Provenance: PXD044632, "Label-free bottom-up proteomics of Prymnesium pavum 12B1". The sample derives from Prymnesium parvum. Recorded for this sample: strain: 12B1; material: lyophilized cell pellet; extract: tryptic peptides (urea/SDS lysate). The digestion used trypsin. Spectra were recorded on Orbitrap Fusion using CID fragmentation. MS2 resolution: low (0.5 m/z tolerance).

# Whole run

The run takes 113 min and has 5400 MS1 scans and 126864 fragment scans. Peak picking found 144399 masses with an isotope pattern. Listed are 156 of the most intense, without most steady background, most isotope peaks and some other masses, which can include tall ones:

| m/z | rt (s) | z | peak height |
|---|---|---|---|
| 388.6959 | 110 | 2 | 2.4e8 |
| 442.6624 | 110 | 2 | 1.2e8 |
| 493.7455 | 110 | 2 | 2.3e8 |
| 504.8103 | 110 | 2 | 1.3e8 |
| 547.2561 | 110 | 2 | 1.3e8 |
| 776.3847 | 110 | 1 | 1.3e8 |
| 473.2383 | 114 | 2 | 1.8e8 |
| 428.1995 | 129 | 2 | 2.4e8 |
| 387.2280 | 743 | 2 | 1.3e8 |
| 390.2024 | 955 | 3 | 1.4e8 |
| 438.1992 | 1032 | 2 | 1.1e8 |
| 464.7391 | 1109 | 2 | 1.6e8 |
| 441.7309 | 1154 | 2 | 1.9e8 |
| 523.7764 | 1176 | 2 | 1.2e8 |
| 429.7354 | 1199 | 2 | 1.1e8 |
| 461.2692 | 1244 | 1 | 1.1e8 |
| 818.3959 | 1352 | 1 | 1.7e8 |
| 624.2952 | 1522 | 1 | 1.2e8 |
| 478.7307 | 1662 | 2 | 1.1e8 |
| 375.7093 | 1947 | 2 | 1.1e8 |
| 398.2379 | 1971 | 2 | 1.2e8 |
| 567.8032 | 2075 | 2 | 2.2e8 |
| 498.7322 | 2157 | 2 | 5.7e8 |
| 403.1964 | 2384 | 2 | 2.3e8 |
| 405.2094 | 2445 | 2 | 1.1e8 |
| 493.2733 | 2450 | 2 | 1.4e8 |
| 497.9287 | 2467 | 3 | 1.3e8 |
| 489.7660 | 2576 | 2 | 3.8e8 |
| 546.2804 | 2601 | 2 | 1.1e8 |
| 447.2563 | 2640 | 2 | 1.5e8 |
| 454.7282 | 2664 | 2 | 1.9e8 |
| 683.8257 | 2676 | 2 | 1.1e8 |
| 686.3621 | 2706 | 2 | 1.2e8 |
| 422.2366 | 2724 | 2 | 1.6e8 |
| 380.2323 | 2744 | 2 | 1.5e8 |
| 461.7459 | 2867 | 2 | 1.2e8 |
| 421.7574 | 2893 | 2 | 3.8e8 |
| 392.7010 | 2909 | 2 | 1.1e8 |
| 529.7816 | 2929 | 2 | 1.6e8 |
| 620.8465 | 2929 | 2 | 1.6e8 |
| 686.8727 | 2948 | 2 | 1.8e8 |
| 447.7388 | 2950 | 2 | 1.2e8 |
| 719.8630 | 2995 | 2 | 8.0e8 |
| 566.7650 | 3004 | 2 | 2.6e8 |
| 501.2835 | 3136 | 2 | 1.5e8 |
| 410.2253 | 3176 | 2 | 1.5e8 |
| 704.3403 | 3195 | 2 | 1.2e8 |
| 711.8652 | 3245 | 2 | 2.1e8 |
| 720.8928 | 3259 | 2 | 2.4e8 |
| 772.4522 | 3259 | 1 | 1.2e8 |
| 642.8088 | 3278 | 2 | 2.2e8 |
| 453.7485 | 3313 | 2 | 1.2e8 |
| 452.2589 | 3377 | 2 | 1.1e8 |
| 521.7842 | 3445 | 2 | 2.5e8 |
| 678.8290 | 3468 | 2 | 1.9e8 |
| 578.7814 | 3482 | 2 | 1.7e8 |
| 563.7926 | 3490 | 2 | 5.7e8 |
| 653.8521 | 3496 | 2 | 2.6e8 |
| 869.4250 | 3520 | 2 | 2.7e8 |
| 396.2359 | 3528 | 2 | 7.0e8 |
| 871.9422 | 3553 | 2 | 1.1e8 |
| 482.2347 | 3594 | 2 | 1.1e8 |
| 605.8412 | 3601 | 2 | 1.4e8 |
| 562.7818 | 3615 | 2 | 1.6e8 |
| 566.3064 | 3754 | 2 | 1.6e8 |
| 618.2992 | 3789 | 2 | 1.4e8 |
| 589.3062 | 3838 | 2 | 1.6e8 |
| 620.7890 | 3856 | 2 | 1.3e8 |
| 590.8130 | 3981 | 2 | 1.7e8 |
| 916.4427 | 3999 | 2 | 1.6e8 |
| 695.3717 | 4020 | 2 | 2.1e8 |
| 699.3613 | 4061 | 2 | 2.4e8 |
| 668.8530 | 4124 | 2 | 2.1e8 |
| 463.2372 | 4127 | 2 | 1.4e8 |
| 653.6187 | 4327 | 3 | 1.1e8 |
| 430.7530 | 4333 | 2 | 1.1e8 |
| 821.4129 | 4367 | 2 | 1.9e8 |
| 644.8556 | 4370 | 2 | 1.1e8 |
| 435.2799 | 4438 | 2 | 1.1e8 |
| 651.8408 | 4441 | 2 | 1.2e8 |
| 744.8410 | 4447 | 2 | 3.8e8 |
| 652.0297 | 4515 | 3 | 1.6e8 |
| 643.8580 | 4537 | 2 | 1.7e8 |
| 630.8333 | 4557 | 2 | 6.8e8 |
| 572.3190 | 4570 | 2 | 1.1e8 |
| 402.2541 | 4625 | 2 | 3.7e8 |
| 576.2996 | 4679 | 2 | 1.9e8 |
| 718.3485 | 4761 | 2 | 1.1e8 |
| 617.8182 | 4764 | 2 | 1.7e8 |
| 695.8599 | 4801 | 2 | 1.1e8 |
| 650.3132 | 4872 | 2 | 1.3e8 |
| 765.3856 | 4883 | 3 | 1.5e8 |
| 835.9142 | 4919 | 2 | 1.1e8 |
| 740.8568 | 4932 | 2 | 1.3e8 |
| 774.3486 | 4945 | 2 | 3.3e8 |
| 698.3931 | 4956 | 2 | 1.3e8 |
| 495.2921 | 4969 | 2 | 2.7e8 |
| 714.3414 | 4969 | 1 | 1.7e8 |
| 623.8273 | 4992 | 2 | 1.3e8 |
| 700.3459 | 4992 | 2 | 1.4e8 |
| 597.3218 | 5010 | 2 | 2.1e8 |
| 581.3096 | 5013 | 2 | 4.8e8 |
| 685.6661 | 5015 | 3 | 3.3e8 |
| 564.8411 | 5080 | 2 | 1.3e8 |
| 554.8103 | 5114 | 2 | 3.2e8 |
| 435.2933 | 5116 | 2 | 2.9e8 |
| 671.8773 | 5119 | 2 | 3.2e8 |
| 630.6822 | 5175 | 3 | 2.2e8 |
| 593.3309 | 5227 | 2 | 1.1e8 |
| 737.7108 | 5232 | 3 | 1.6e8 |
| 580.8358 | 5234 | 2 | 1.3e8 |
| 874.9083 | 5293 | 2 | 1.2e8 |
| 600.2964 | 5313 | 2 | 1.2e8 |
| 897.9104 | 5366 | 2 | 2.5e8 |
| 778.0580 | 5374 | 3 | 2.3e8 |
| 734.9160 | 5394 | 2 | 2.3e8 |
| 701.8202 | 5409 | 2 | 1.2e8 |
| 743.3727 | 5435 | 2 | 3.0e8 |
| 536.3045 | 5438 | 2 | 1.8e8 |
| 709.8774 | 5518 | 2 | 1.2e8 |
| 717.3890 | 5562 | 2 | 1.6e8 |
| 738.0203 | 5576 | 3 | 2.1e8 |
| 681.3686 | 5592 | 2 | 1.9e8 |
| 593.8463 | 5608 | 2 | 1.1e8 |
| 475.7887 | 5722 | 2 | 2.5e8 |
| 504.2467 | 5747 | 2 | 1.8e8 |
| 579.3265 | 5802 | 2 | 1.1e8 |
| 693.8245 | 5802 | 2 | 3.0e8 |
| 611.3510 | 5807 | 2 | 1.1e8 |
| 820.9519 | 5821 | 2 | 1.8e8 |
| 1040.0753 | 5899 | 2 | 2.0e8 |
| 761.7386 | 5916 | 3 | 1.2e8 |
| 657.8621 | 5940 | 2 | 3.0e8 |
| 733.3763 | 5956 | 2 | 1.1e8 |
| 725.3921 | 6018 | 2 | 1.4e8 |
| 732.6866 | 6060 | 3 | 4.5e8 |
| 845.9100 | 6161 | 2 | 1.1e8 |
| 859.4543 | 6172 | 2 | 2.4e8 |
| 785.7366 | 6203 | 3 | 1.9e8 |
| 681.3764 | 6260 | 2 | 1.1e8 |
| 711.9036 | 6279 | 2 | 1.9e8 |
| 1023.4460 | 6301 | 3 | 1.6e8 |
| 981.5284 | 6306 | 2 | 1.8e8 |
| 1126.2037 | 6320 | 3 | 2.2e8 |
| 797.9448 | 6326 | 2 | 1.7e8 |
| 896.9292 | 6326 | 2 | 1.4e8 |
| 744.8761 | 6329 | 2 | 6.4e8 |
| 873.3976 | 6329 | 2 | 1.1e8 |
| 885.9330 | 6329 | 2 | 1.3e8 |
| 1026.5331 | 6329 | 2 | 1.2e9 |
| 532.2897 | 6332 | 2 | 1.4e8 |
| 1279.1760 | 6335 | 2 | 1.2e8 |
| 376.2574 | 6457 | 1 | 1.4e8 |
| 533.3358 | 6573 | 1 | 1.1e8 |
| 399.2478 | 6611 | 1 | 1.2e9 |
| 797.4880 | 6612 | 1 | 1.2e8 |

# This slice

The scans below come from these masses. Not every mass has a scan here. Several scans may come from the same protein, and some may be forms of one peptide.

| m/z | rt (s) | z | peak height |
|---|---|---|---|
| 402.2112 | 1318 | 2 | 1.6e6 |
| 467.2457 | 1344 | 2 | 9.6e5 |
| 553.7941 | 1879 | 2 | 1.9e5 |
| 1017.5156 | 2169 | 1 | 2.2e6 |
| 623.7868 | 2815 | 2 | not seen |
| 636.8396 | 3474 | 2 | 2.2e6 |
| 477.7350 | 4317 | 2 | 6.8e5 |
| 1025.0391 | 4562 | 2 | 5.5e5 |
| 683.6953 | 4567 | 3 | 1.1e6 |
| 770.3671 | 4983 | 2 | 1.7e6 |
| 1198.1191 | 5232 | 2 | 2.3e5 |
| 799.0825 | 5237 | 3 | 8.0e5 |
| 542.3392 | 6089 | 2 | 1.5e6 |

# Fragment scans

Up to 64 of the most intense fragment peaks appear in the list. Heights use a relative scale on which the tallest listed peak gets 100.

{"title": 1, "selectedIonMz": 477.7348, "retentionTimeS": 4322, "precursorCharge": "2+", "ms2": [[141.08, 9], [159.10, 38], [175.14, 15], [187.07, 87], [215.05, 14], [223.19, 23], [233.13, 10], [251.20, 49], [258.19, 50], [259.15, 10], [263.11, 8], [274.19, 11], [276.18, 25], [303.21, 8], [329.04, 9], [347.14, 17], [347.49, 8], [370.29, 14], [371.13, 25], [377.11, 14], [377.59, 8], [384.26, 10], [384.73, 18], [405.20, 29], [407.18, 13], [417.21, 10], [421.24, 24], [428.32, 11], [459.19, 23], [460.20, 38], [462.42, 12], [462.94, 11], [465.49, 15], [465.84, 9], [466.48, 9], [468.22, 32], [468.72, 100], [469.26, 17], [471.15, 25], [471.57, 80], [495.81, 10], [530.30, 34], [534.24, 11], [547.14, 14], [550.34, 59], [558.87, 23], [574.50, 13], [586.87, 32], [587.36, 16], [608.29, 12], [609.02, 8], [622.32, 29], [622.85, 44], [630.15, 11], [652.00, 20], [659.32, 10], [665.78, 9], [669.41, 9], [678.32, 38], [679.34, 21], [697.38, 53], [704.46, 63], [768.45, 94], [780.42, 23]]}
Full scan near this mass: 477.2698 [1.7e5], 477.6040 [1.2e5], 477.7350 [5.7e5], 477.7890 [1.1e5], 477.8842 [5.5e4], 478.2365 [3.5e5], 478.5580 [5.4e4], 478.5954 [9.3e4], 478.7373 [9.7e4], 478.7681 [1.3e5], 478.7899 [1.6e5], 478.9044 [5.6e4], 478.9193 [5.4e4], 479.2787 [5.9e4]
Explained peaks:
159.10  a2
175.14  y1
187.07  b2
258.19  b3
274.19  y2
384.73  y6 2+
405.20  b4
421.24  y3
468.72  p-H2O 2+
534.24  b5
550.34  y4
697.38  y5
768.45  y6
780.42  b7
ID: GEAFEFVR, firm, 99%
From: Mitochondrial inner membrane protease subunit (AB1Y20_011696, A0AB34II63)

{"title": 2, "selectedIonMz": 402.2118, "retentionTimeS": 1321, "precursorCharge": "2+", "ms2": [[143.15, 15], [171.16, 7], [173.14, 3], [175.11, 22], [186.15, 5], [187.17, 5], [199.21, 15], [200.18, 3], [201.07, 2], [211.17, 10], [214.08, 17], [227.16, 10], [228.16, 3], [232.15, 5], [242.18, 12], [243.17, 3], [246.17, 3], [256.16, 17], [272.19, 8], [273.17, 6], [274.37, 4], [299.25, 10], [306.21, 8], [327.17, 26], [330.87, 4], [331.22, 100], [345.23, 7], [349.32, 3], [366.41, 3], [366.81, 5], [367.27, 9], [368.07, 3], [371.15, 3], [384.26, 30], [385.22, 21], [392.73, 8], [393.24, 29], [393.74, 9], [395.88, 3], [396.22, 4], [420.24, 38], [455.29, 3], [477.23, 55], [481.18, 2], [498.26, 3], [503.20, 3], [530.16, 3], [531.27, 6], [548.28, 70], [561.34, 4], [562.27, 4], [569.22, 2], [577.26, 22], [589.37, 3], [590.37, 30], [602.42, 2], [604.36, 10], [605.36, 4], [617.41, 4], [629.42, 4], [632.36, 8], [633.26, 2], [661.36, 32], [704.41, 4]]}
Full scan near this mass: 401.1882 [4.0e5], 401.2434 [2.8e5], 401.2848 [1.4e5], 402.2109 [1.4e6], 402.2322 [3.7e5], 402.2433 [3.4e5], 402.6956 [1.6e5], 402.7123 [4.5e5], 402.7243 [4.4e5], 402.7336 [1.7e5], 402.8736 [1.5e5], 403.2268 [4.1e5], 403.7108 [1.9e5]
Explained peaks:
143.15  b2
175.11  y1
256.16  b3
306.21  y2
331.22  y5 2+
384.26  b4
393.24  p-H2O 2+
420.24  y3
481.18  b5-NH3
498.26  b5
531.27  y4-NH3
548.28  y4
629.42  b6
661.36  y5
ID: AAIQNMR, firm, 99%
From: Uncharacterized protein (AB1Y20_010973, A0AB34IP25)

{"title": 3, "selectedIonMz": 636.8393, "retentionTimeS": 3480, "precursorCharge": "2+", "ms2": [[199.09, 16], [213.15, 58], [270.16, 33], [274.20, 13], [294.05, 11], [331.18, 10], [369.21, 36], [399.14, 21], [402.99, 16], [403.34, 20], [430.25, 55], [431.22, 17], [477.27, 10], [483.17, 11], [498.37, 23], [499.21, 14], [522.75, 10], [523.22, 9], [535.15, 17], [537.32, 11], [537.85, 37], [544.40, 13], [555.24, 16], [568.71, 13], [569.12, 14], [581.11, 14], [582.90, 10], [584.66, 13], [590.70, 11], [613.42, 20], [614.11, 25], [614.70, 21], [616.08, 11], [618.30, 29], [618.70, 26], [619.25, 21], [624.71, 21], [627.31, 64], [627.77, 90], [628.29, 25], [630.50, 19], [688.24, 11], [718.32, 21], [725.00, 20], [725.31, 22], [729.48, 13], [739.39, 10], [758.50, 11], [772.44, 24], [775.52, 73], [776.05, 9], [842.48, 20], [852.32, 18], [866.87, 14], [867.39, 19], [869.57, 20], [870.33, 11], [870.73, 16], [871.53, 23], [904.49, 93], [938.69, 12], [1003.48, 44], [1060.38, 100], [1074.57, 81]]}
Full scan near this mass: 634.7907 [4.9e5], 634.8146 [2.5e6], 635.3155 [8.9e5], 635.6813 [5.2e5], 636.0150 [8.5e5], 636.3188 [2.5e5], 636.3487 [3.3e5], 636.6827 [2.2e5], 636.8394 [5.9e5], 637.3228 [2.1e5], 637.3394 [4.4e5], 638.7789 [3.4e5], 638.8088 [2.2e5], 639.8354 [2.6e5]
Explained peaks:
199.09  b2
270.16  b3
274.20  y2
369.21  b4
403.34  y3
498.37  b5
537.32  b6-H2O
537.85  y10 2+
555.24  b6
627.77  p-H2O 2+
718.32  y6
775.52  y7
842.48  a9
904.49  y8
1003.48  y9
1074.57  y10
ID: VVAVEGDTVEVR, firm, 99%
From: Mitochondrial inner membrane protease subunit (AB1Y20_011696, A0AB34II63)

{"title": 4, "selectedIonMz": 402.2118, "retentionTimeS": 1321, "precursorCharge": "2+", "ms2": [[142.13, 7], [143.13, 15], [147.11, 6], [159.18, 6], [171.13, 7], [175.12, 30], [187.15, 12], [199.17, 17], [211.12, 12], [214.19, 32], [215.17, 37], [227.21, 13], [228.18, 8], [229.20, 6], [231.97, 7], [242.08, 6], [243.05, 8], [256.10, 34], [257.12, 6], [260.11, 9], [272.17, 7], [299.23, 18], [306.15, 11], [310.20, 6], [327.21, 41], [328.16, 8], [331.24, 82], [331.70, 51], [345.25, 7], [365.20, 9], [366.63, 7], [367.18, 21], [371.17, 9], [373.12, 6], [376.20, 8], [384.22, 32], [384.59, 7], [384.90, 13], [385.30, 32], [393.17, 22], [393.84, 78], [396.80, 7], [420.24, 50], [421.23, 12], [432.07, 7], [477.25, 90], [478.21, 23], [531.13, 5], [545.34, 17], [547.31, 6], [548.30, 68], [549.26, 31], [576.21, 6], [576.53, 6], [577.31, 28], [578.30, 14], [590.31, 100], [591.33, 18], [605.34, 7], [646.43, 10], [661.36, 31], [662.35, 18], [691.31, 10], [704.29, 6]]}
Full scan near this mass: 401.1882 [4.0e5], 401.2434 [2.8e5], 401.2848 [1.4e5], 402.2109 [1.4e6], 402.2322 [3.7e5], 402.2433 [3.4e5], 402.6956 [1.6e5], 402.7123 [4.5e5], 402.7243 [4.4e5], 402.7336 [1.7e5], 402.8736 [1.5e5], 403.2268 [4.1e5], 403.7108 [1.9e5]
The same precursor as scan 2 and at about the same time. Shared peaks include that scan's b3, b4, y1, y2, y3, y4, y5 and y5 2+.
Explained peaks:
143.13  b2
175.12  y1
256.10  b3
306.15  y2
331.24  y5 2+
367.18  b4-NH3
384.22  b4
393.17  p-H2O 2+
420.24  y3
421.23  y3 iso1
548.30  y4
549.26  y4 iso1
661.36  y5
ID: AAIQNMR, firm, 99%
From: Uncharacterized protein (AB1Y20_010973, A0AB34IP25)

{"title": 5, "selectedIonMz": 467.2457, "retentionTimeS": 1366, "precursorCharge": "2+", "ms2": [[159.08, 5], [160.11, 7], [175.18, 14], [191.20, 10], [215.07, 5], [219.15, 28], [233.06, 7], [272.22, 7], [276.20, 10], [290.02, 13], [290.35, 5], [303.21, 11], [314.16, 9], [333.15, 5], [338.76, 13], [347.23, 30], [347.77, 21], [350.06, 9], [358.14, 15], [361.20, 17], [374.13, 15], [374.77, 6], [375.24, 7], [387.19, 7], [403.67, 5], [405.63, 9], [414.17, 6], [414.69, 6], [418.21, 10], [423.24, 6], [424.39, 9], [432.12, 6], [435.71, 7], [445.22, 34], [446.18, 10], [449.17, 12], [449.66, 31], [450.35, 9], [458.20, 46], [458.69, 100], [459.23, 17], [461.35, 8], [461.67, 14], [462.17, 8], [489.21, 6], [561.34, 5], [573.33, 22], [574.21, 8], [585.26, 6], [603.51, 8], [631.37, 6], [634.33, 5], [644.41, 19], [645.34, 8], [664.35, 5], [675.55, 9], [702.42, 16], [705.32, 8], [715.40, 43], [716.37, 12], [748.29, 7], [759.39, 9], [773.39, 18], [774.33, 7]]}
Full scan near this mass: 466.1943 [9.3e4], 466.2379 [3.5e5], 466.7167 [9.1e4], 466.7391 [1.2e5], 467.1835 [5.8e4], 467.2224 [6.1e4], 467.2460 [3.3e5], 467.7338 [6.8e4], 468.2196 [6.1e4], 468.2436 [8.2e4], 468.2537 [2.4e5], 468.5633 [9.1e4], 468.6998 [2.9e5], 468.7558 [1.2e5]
Explained peaks:
175.18  y1
191.20  a2
219.15  b2
272.22  b3-H2O
290.02  b3
303.21  y2
361.20  b4
374.13  y3
445.22  y4
446.18  y4 iso1
458.69  p-H2O 2+
489.21  b5
573.33  y5
574.21  y5 iso1
631.37  b7
644.41  y6
645.34  y6 iso1
715.40  y7
716.37  y7 iso1
759.39  b8
ID: FAAAQAAQR, firm, 99%
From: TRPM SLOG domain-containing protein (AB1Y20_017766, A0AB34JL61)

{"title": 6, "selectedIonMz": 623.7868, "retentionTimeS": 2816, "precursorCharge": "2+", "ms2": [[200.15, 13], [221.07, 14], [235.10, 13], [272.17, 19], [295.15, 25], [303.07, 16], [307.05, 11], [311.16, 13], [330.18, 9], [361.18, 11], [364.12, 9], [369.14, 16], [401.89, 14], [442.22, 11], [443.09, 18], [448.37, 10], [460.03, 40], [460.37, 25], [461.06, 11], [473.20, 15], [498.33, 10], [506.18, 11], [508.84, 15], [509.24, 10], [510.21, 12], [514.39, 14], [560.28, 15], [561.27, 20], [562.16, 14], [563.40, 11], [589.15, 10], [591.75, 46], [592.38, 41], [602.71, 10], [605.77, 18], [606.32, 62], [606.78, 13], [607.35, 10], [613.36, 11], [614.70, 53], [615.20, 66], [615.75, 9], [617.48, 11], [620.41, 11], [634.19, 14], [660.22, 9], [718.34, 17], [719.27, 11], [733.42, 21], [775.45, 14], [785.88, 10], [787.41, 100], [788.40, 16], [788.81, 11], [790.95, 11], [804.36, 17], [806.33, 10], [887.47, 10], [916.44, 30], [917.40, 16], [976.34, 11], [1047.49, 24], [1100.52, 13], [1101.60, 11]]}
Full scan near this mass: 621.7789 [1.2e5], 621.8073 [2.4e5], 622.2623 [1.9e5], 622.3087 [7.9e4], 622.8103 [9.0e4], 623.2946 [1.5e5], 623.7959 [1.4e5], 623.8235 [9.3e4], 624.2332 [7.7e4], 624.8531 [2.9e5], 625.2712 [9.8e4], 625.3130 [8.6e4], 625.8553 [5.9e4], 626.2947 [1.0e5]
Explained peaks:
200.15  b3
303.07  a4
361.18  y3
442.22  b5-H2O
448.37  y4
460.03  b5
561.27  y5
615.20  p-H2O 2+
787.41  y7
788.40  y7 iso1
916.44  y8
917.40  y8 iso1
1047.49  y9
1100.52  y10-H2O
1101.60  y10-H2O iso1
ID: AGAMEPELSGER, good, 90%
From: Sulfhydryl oxidase (AB1Y20_017729, A0AB34JPS8)

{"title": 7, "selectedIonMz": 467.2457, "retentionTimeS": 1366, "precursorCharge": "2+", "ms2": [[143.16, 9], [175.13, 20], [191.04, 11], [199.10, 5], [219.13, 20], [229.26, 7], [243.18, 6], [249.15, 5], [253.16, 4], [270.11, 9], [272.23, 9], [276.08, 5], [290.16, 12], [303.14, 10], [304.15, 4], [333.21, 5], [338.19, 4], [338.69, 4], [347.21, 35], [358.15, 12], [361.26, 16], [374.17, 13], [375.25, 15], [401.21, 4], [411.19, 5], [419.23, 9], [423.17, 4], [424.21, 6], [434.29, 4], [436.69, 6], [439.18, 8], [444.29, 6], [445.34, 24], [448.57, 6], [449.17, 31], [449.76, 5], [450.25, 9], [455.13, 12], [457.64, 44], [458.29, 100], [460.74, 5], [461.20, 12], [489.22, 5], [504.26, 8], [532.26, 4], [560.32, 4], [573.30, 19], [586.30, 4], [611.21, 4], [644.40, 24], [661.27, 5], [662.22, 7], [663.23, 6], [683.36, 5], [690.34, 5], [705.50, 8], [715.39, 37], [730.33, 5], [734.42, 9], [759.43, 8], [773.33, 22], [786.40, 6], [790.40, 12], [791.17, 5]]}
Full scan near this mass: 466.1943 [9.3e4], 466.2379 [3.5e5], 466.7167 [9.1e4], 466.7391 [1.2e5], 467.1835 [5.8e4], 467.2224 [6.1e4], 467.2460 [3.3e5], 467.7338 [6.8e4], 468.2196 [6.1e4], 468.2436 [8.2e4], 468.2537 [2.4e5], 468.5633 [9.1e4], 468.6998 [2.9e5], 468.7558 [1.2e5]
The same precursor as scan 5 and at about the same time. Recurring here: that scan's b8, y1, y2, y3, y4, y5, y6 and y7.
Explained peaks:
175.13  y1
191.04  a2
219.13  b2
272.23  b3-H2O
290.16  b3
303.14  y2
333.21  a4
358.15  y7 2+
361.26  b4
374.17  y3
445.34  y4
458.29  p-H2O 2+
489.22  b5
532.26  a6
560.32  b6
573.30  y5
644.40  y6
715.39  y7
759.43  b8
786.40  y8
ID: FAAAQAAQR, firm, 99%
From: TRPM SLOG domain-containing protein (AB1Y20_017766, A0AB34JL61)

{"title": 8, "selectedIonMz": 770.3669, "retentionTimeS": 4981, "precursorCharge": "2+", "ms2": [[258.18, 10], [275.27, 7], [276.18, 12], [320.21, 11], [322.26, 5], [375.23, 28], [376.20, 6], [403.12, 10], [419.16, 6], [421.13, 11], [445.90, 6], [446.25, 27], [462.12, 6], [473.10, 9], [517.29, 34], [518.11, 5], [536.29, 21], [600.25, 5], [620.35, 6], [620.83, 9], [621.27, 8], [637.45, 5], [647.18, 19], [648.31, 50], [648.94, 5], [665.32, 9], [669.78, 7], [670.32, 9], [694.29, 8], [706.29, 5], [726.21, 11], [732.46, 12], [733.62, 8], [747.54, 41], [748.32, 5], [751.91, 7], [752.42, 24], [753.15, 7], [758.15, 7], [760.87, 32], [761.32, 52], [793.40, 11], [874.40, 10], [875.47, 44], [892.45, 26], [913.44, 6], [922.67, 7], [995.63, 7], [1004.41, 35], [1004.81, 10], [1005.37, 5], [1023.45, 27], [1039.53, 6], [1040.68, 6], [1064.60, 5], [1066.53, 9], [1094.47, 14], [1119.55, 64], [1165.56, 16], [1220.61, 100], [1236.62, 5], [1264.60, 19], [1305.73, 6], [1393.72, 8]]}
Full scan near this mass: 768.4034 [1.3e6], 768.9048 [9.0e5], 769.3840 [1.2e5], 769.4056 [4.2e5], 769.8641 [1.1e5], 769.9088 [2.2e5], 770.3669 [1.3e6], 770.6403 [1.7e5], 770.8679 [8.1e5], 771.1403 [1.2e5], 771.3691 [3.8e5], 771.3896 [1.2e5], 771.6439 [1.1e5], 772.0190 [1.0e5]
Explained peaks:
258.18  y2-H2O
276.18  y2
320.21  b3
375.23  y3
376.20  y3 iso1
403.12  b4-H2O
421.13  b4
446.25  y4
517.29  y5
518.11  y5 iso1
536.29  b5
647.18  b6-H2O
648.31  y6
665.32  b6
747.54  y7
761.32  p-H2O 2+
793.40  b7
874.40  b8-H2O
875.47  y8
892.45  b8
1004.41  y9
1023.45  b9
1066.53  a10
1094.47  b10
1119.55  y10
1165.56  b11
1220.61  y11
1236.62  a12
1264.60  b12
1393.72  b13
ID: YGVTDEQVMAAVEK, firm, 99%
From: Uncharacterized protein (AB1Y20_010973, A0AB34IP25)

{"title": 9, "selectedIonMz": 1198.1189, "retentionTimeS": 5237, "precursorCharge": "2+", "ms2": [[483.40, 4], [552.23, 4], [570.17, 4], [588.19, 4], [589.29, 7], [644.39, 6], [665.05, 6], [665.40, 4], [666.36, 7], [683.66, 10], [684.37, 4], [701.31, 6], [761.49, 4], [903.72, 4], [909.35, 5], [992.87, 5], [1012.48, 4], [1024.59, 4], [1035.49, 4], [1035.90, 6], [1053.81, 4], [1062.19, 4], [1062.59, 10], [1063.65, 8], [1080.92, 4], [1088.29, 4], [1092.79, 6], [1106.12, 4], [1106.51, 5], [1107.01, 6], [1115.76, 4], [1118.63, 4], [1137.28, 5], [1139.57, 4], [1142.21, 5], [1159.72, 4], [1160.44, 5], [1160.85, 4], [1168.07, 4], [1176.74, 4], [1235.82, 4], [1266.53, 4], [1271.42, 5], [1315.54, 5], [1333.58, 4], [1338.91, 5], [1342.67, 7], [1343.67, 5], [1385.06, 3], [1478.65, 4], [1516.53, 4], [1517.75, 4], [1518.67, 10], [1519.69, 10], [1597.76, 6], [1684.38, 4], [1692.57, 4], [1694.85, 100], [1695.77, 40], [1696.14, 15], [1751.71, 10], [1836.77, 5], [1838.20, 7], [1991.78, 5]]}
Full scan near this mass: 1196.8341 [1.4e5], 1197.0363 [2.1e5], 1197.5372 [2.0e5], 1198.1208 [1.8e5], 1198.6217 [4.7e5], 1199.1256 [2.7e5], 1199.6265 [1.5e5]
Explained peaks:
644.39  y6
701.31  b8
1035.49  b12-H2O
1106.51  b13-H2O
1266.53  b15
1342.67  y14
1343.67  y14 iso1
1597.76  y17
1694.85  y18
1695.77  y18 iso1
1751.71  b20
1836.77  y20
ID: VLSSTAAAPP[Oxidation]AAAAAAAEDVPASLTR, speculative, 35%; or VLSSTAAAP[Oxidation]PAAAAAAAEDVPASLTR, speculative, 5%
The doubt is over which residue is modified.
From: Uncharacterized protein (AB1Y20_010973, A0AB34IP25), if the peptide is right

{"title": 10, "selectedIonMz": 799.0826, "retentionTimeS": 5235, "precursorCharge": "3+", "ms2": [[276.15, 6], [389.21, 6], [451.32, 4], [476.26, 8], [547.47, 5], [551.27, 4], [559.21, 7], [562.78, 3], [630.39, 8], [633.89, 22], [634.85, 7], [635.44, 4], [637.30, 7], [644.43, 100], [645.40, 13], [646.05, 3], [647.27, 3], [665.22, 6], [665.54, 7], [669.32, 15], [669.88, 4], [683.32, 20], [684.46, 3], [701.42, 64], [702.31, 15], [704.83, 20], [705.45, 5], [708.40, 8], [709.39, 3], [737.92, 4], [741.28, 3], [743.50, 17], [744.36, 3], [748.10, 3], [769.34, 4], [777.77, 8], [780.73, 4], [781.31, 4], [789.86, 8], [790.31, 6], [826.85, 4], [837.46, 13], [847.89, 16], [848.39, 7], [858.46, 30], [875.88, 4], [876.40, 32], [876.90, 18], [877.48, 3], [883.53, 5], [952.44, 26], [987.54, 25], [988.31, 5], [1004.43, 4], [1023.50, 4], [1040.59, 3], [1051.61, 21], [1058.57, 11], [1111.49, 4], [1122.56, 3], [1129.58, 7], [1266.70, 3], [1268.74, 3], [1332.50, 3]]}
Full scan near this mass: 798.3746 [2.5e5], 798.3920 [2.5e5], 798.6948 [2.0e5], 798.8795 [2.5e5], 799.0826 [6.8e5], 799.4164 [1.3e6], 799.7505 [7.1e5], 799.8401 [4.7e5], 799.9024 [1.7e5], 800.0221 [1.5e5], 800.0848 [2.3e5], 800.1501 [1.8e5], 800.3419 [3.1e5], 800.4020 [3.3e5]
Explained peaks:
276.15  y2
389.21  y3
476.26  y4
547.47  y5
559.21  b6
562.78  b13 2+
630.39  b7
633.89  b15 2+
644.43  y6
645.40  y6 iso1
669.32  b16 2+
683.32  b8-H2O
684.46  b8-H2O iso1
701.42  b8
702.31  b8 iso1
704.83  b17 2+
743.50  y7
744.36  y7 iso1
847.89  y18 2+
858.46  y8
876.40  b20 2+
987.54  y9
1040.59  y10-H2O
1051.61  b24-H2O 2+
1058.57  y10
1129.58  y11
1266.70  b15
ID: VLSSTAAAPP[Oxidation]AAAAAAAEDVPASLTR, tentative, 50%; or VLSSTAAAP[Oxidation]PAAAAAAAEDVPASLTR, speculative, 15%
The doubt is over which residue is modified.
From: Uncharacterized protein (AB1Y20_010973, A0AB34IP25), if the peptide is right

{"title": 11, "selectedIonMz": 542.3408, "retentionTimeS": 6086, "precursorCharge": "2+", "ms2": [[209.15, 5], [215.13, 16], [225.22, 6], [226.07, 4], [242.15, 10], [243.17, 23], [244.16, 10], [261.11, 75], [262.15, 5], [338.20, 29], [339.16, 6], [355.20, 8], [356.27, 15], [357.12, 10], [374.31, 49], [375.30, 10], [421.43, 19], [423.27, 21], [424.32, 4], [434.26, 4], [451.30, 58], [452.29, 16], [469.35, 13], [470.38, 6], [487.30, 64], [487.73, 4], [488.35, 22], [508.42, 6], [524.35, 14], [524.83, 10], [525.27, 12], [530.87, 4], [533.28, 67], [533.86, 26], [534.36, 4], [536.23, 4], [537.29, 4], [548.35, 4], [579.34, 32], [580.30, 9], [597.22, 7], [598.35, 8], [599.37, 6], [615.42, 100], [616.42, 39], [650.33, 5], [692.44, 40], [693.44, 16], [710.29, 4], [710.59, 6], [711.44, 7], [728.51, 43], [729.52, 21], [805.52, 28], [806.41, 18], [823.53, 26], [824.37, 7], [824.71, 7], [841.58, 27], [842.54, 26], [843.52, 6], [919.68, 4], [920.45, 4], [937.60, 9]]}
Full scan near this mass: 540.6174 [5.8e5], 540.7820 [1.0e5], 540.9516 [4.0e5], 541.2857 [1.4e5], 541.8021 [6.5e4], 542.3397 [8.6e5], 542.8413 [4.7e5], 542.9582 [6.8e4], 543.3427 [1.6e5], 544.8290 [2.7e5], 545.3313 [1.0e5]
Explained peaks:
215.13  a2
225.22  b2-H2O
243.17  b2
261.11  y2
338.20  b3-H2O
356.27  b3
374.31  y3
375.30  y3 iso1
421.43  y7 2+
451.30  b4-H2O
452.29  b4-H2O iso1
469.35  b4
487.30  y4
533.28  p-H2O 2+
579.34  b5-H2O
580.30  b5-H2O iso1
598.35  y5-NH3
615.42  y5
616.42  y5 iso1
692.44  b6-H2O
711.44  y6-NH3
728.51  y6
729.52  y6 iso1
805.52  b7-H2O
806.41  b7-H2O iso1
823.53  b7
824.37  b7 iso1
841.58  y7
919.68  b8-H2O
937.60  b8
ID: ELLLQILNK, firm, 99%
From: Uncharacterized protein (AB1Y20_010973, A0AB34IP25)

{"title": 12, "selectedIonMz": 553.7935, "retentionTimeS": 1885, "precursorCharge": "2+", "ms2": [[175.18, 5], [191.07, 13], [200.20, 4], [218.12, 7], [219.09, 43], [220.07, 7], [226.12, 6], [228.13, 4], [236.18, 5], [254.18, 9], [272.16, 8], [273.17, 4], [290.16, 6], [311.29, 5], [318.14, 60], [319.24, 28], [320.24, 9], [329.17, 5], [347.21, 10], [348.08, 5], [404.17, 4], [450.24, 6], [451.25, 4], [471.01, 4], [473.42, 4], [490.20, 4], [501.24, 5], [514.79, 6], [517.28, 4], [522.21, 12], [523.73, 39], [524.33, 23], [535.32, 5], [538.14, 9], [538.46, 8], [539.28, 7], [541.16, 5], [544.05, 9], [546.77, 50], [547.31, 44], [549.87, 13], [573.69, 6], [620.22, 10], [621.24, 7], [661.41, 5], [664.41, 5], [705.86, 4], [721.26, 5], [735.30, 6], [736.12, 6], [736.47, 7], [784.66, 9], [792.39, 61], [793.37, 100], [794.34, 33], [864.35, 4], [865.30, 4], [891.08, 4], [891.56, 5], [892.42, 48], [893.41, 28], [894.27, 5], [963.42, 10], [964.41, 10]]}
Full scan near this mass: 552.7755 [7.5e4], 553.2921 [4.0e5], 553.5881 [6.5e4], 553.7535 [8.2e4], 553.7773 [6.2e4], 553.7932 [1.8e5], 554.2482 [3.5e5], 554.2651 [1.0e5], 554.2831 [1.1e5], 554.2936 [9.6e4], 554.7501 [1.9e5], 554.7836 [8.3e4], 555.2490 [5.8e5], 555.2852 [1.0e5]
Explained peaks: -
ID: no peptide assigned

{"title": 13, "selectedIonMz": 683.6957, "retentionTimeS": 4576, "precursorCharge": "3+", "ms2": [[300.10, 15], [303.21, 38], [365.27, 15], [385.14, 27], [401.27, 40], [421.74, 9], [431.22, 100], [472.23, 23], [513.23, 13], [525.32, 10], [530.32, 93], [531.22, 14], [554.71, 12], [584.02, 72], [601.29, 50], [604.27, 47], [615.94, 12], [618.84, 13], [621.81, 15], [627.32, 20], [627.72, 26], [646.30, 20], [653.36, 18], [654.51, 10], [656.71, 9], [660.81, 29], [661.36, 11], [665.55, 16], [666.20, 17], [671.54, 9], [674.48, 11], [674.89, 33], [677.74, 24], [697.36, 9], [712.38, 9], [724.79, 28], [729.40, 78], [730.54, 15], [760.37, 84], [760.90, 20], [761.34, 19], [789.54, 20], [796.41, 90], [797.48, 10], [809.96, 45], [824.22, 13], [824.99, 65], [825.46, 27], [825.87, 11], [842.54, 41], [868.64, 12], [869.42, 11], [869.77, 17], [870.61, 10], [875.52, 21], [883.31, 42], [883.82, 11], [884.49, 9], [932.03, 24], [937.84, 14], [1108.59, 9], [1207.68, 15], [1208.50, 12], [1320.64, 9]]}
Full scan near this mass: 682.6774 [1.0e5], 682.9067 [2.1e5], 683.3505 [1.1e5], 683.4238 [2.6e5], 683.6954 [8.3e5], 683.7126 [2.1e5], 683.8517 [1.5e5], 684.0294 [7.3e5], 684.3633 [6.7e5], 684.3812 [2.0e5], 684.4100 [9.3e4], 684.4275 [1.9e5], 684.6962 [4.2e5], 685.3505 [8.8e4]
Explained peaks:
303.21  y2
365.27  y6 2+
385.14  b4
421.74  y7 2+
431.22  y3
472.23  b5
530.32  y4
531.22  y4 iso1
554.71  b11 2+
584.02  y10 2+
601.29  y5
604.27  b12 2+
627.32  y11 2+
660.81  b13 2+
677.74  p-H2O 3+
697.36  b7
712.38  y6-NH3
724.79  b14 2+
729.40  y6
730.54  y6 iso1
760.37  b15 2+
789.54  y14 2+
796.41  b8
797.48  b8 iso1
809.96  b16 2+
825.46  y7-NH3
842.54  y7
883.31  b9
1108.59  b11
1207.68  b12
1208.50  b12 iso1
1320.64  b13
ID: AQGQSPQVSPQVLQAVQQR, firm, 99%
From: Uncharacterized protein (AB1Y20_010973, A0AB34IP25)

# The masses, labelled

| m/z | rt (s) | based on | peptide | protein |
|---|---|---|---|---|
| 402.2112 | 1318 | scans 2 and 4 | AAIQNMR | Uncharacterized protein (A0AB34IP25) |
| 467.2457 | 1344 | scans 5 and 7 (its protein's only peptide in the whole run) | FAAAQAAQR | TRPM SLOG domain-containing protein (A0AB34JL61) (rests on one peptide) |
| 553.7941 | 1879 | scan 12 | unknown | - |
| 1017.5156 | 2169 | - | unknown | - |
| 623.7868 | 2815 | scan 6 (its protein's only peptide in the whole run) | AGAMEPELSGER | Sulfhydryl oxidase (A0AB34JPS8) (rests on one peptide) |
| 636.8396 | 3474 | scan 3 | VVAVEGDTVEVR | Mitochondrial inner membrane protease subunit (A0AB34II63) |
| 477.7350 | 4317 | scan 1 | GEAFEFVR | Mitochondrial inner membrane protease subunit (A0AB34II63) |
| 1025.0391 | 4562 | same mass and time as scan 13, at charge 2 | AQGQSPQVSPQVLQAVQQR | Uncharacterized protein (A0AB34IP25) |
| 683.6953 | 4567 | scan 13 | AQGQSPQVSPQVLQAVQQR | Uncharacterized protein (A0AB34IP25) |
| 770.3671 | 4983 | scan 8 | YGVTDEQVMAAVEK | Uncharacterized protein (A0AB34IP25) |
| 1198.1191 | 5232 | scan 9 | VLSSTAAAPP[Oxidation]AAAAAAAEDVPASLTR (only a guess) | Uncharacterized protein (A0AB34IP25), if the peptide is right |
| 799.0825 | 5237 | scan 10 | VLSSTAAAPP[Oxidation]AAAAAAAEDVPASLTR (uncertain) | Uncharacterized protein (A0AB34IP25), if the peptide is right |
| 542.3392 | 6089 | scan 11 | ELLLQILNK | Uncharacterized protein (A0AB34IP25) |

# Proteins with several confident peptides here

- Scans 1 and 3: 2 peptides of Mitochondrial inner membrane protease subunit (AB1Y20_011696, A0AB34II63). These scans cover residues 89-96 and 176-187 of its 268 residues.
- Scans 2, 4, 8, 11 and 13: 4 peptides of Uncharacterized protein (AB1Y20_010973, A0AB34IP25). These scans cover residues 46-54, 129-135, 191-209 and 218-231 of its 256 residues. Scans 9 and 10 may belong here too.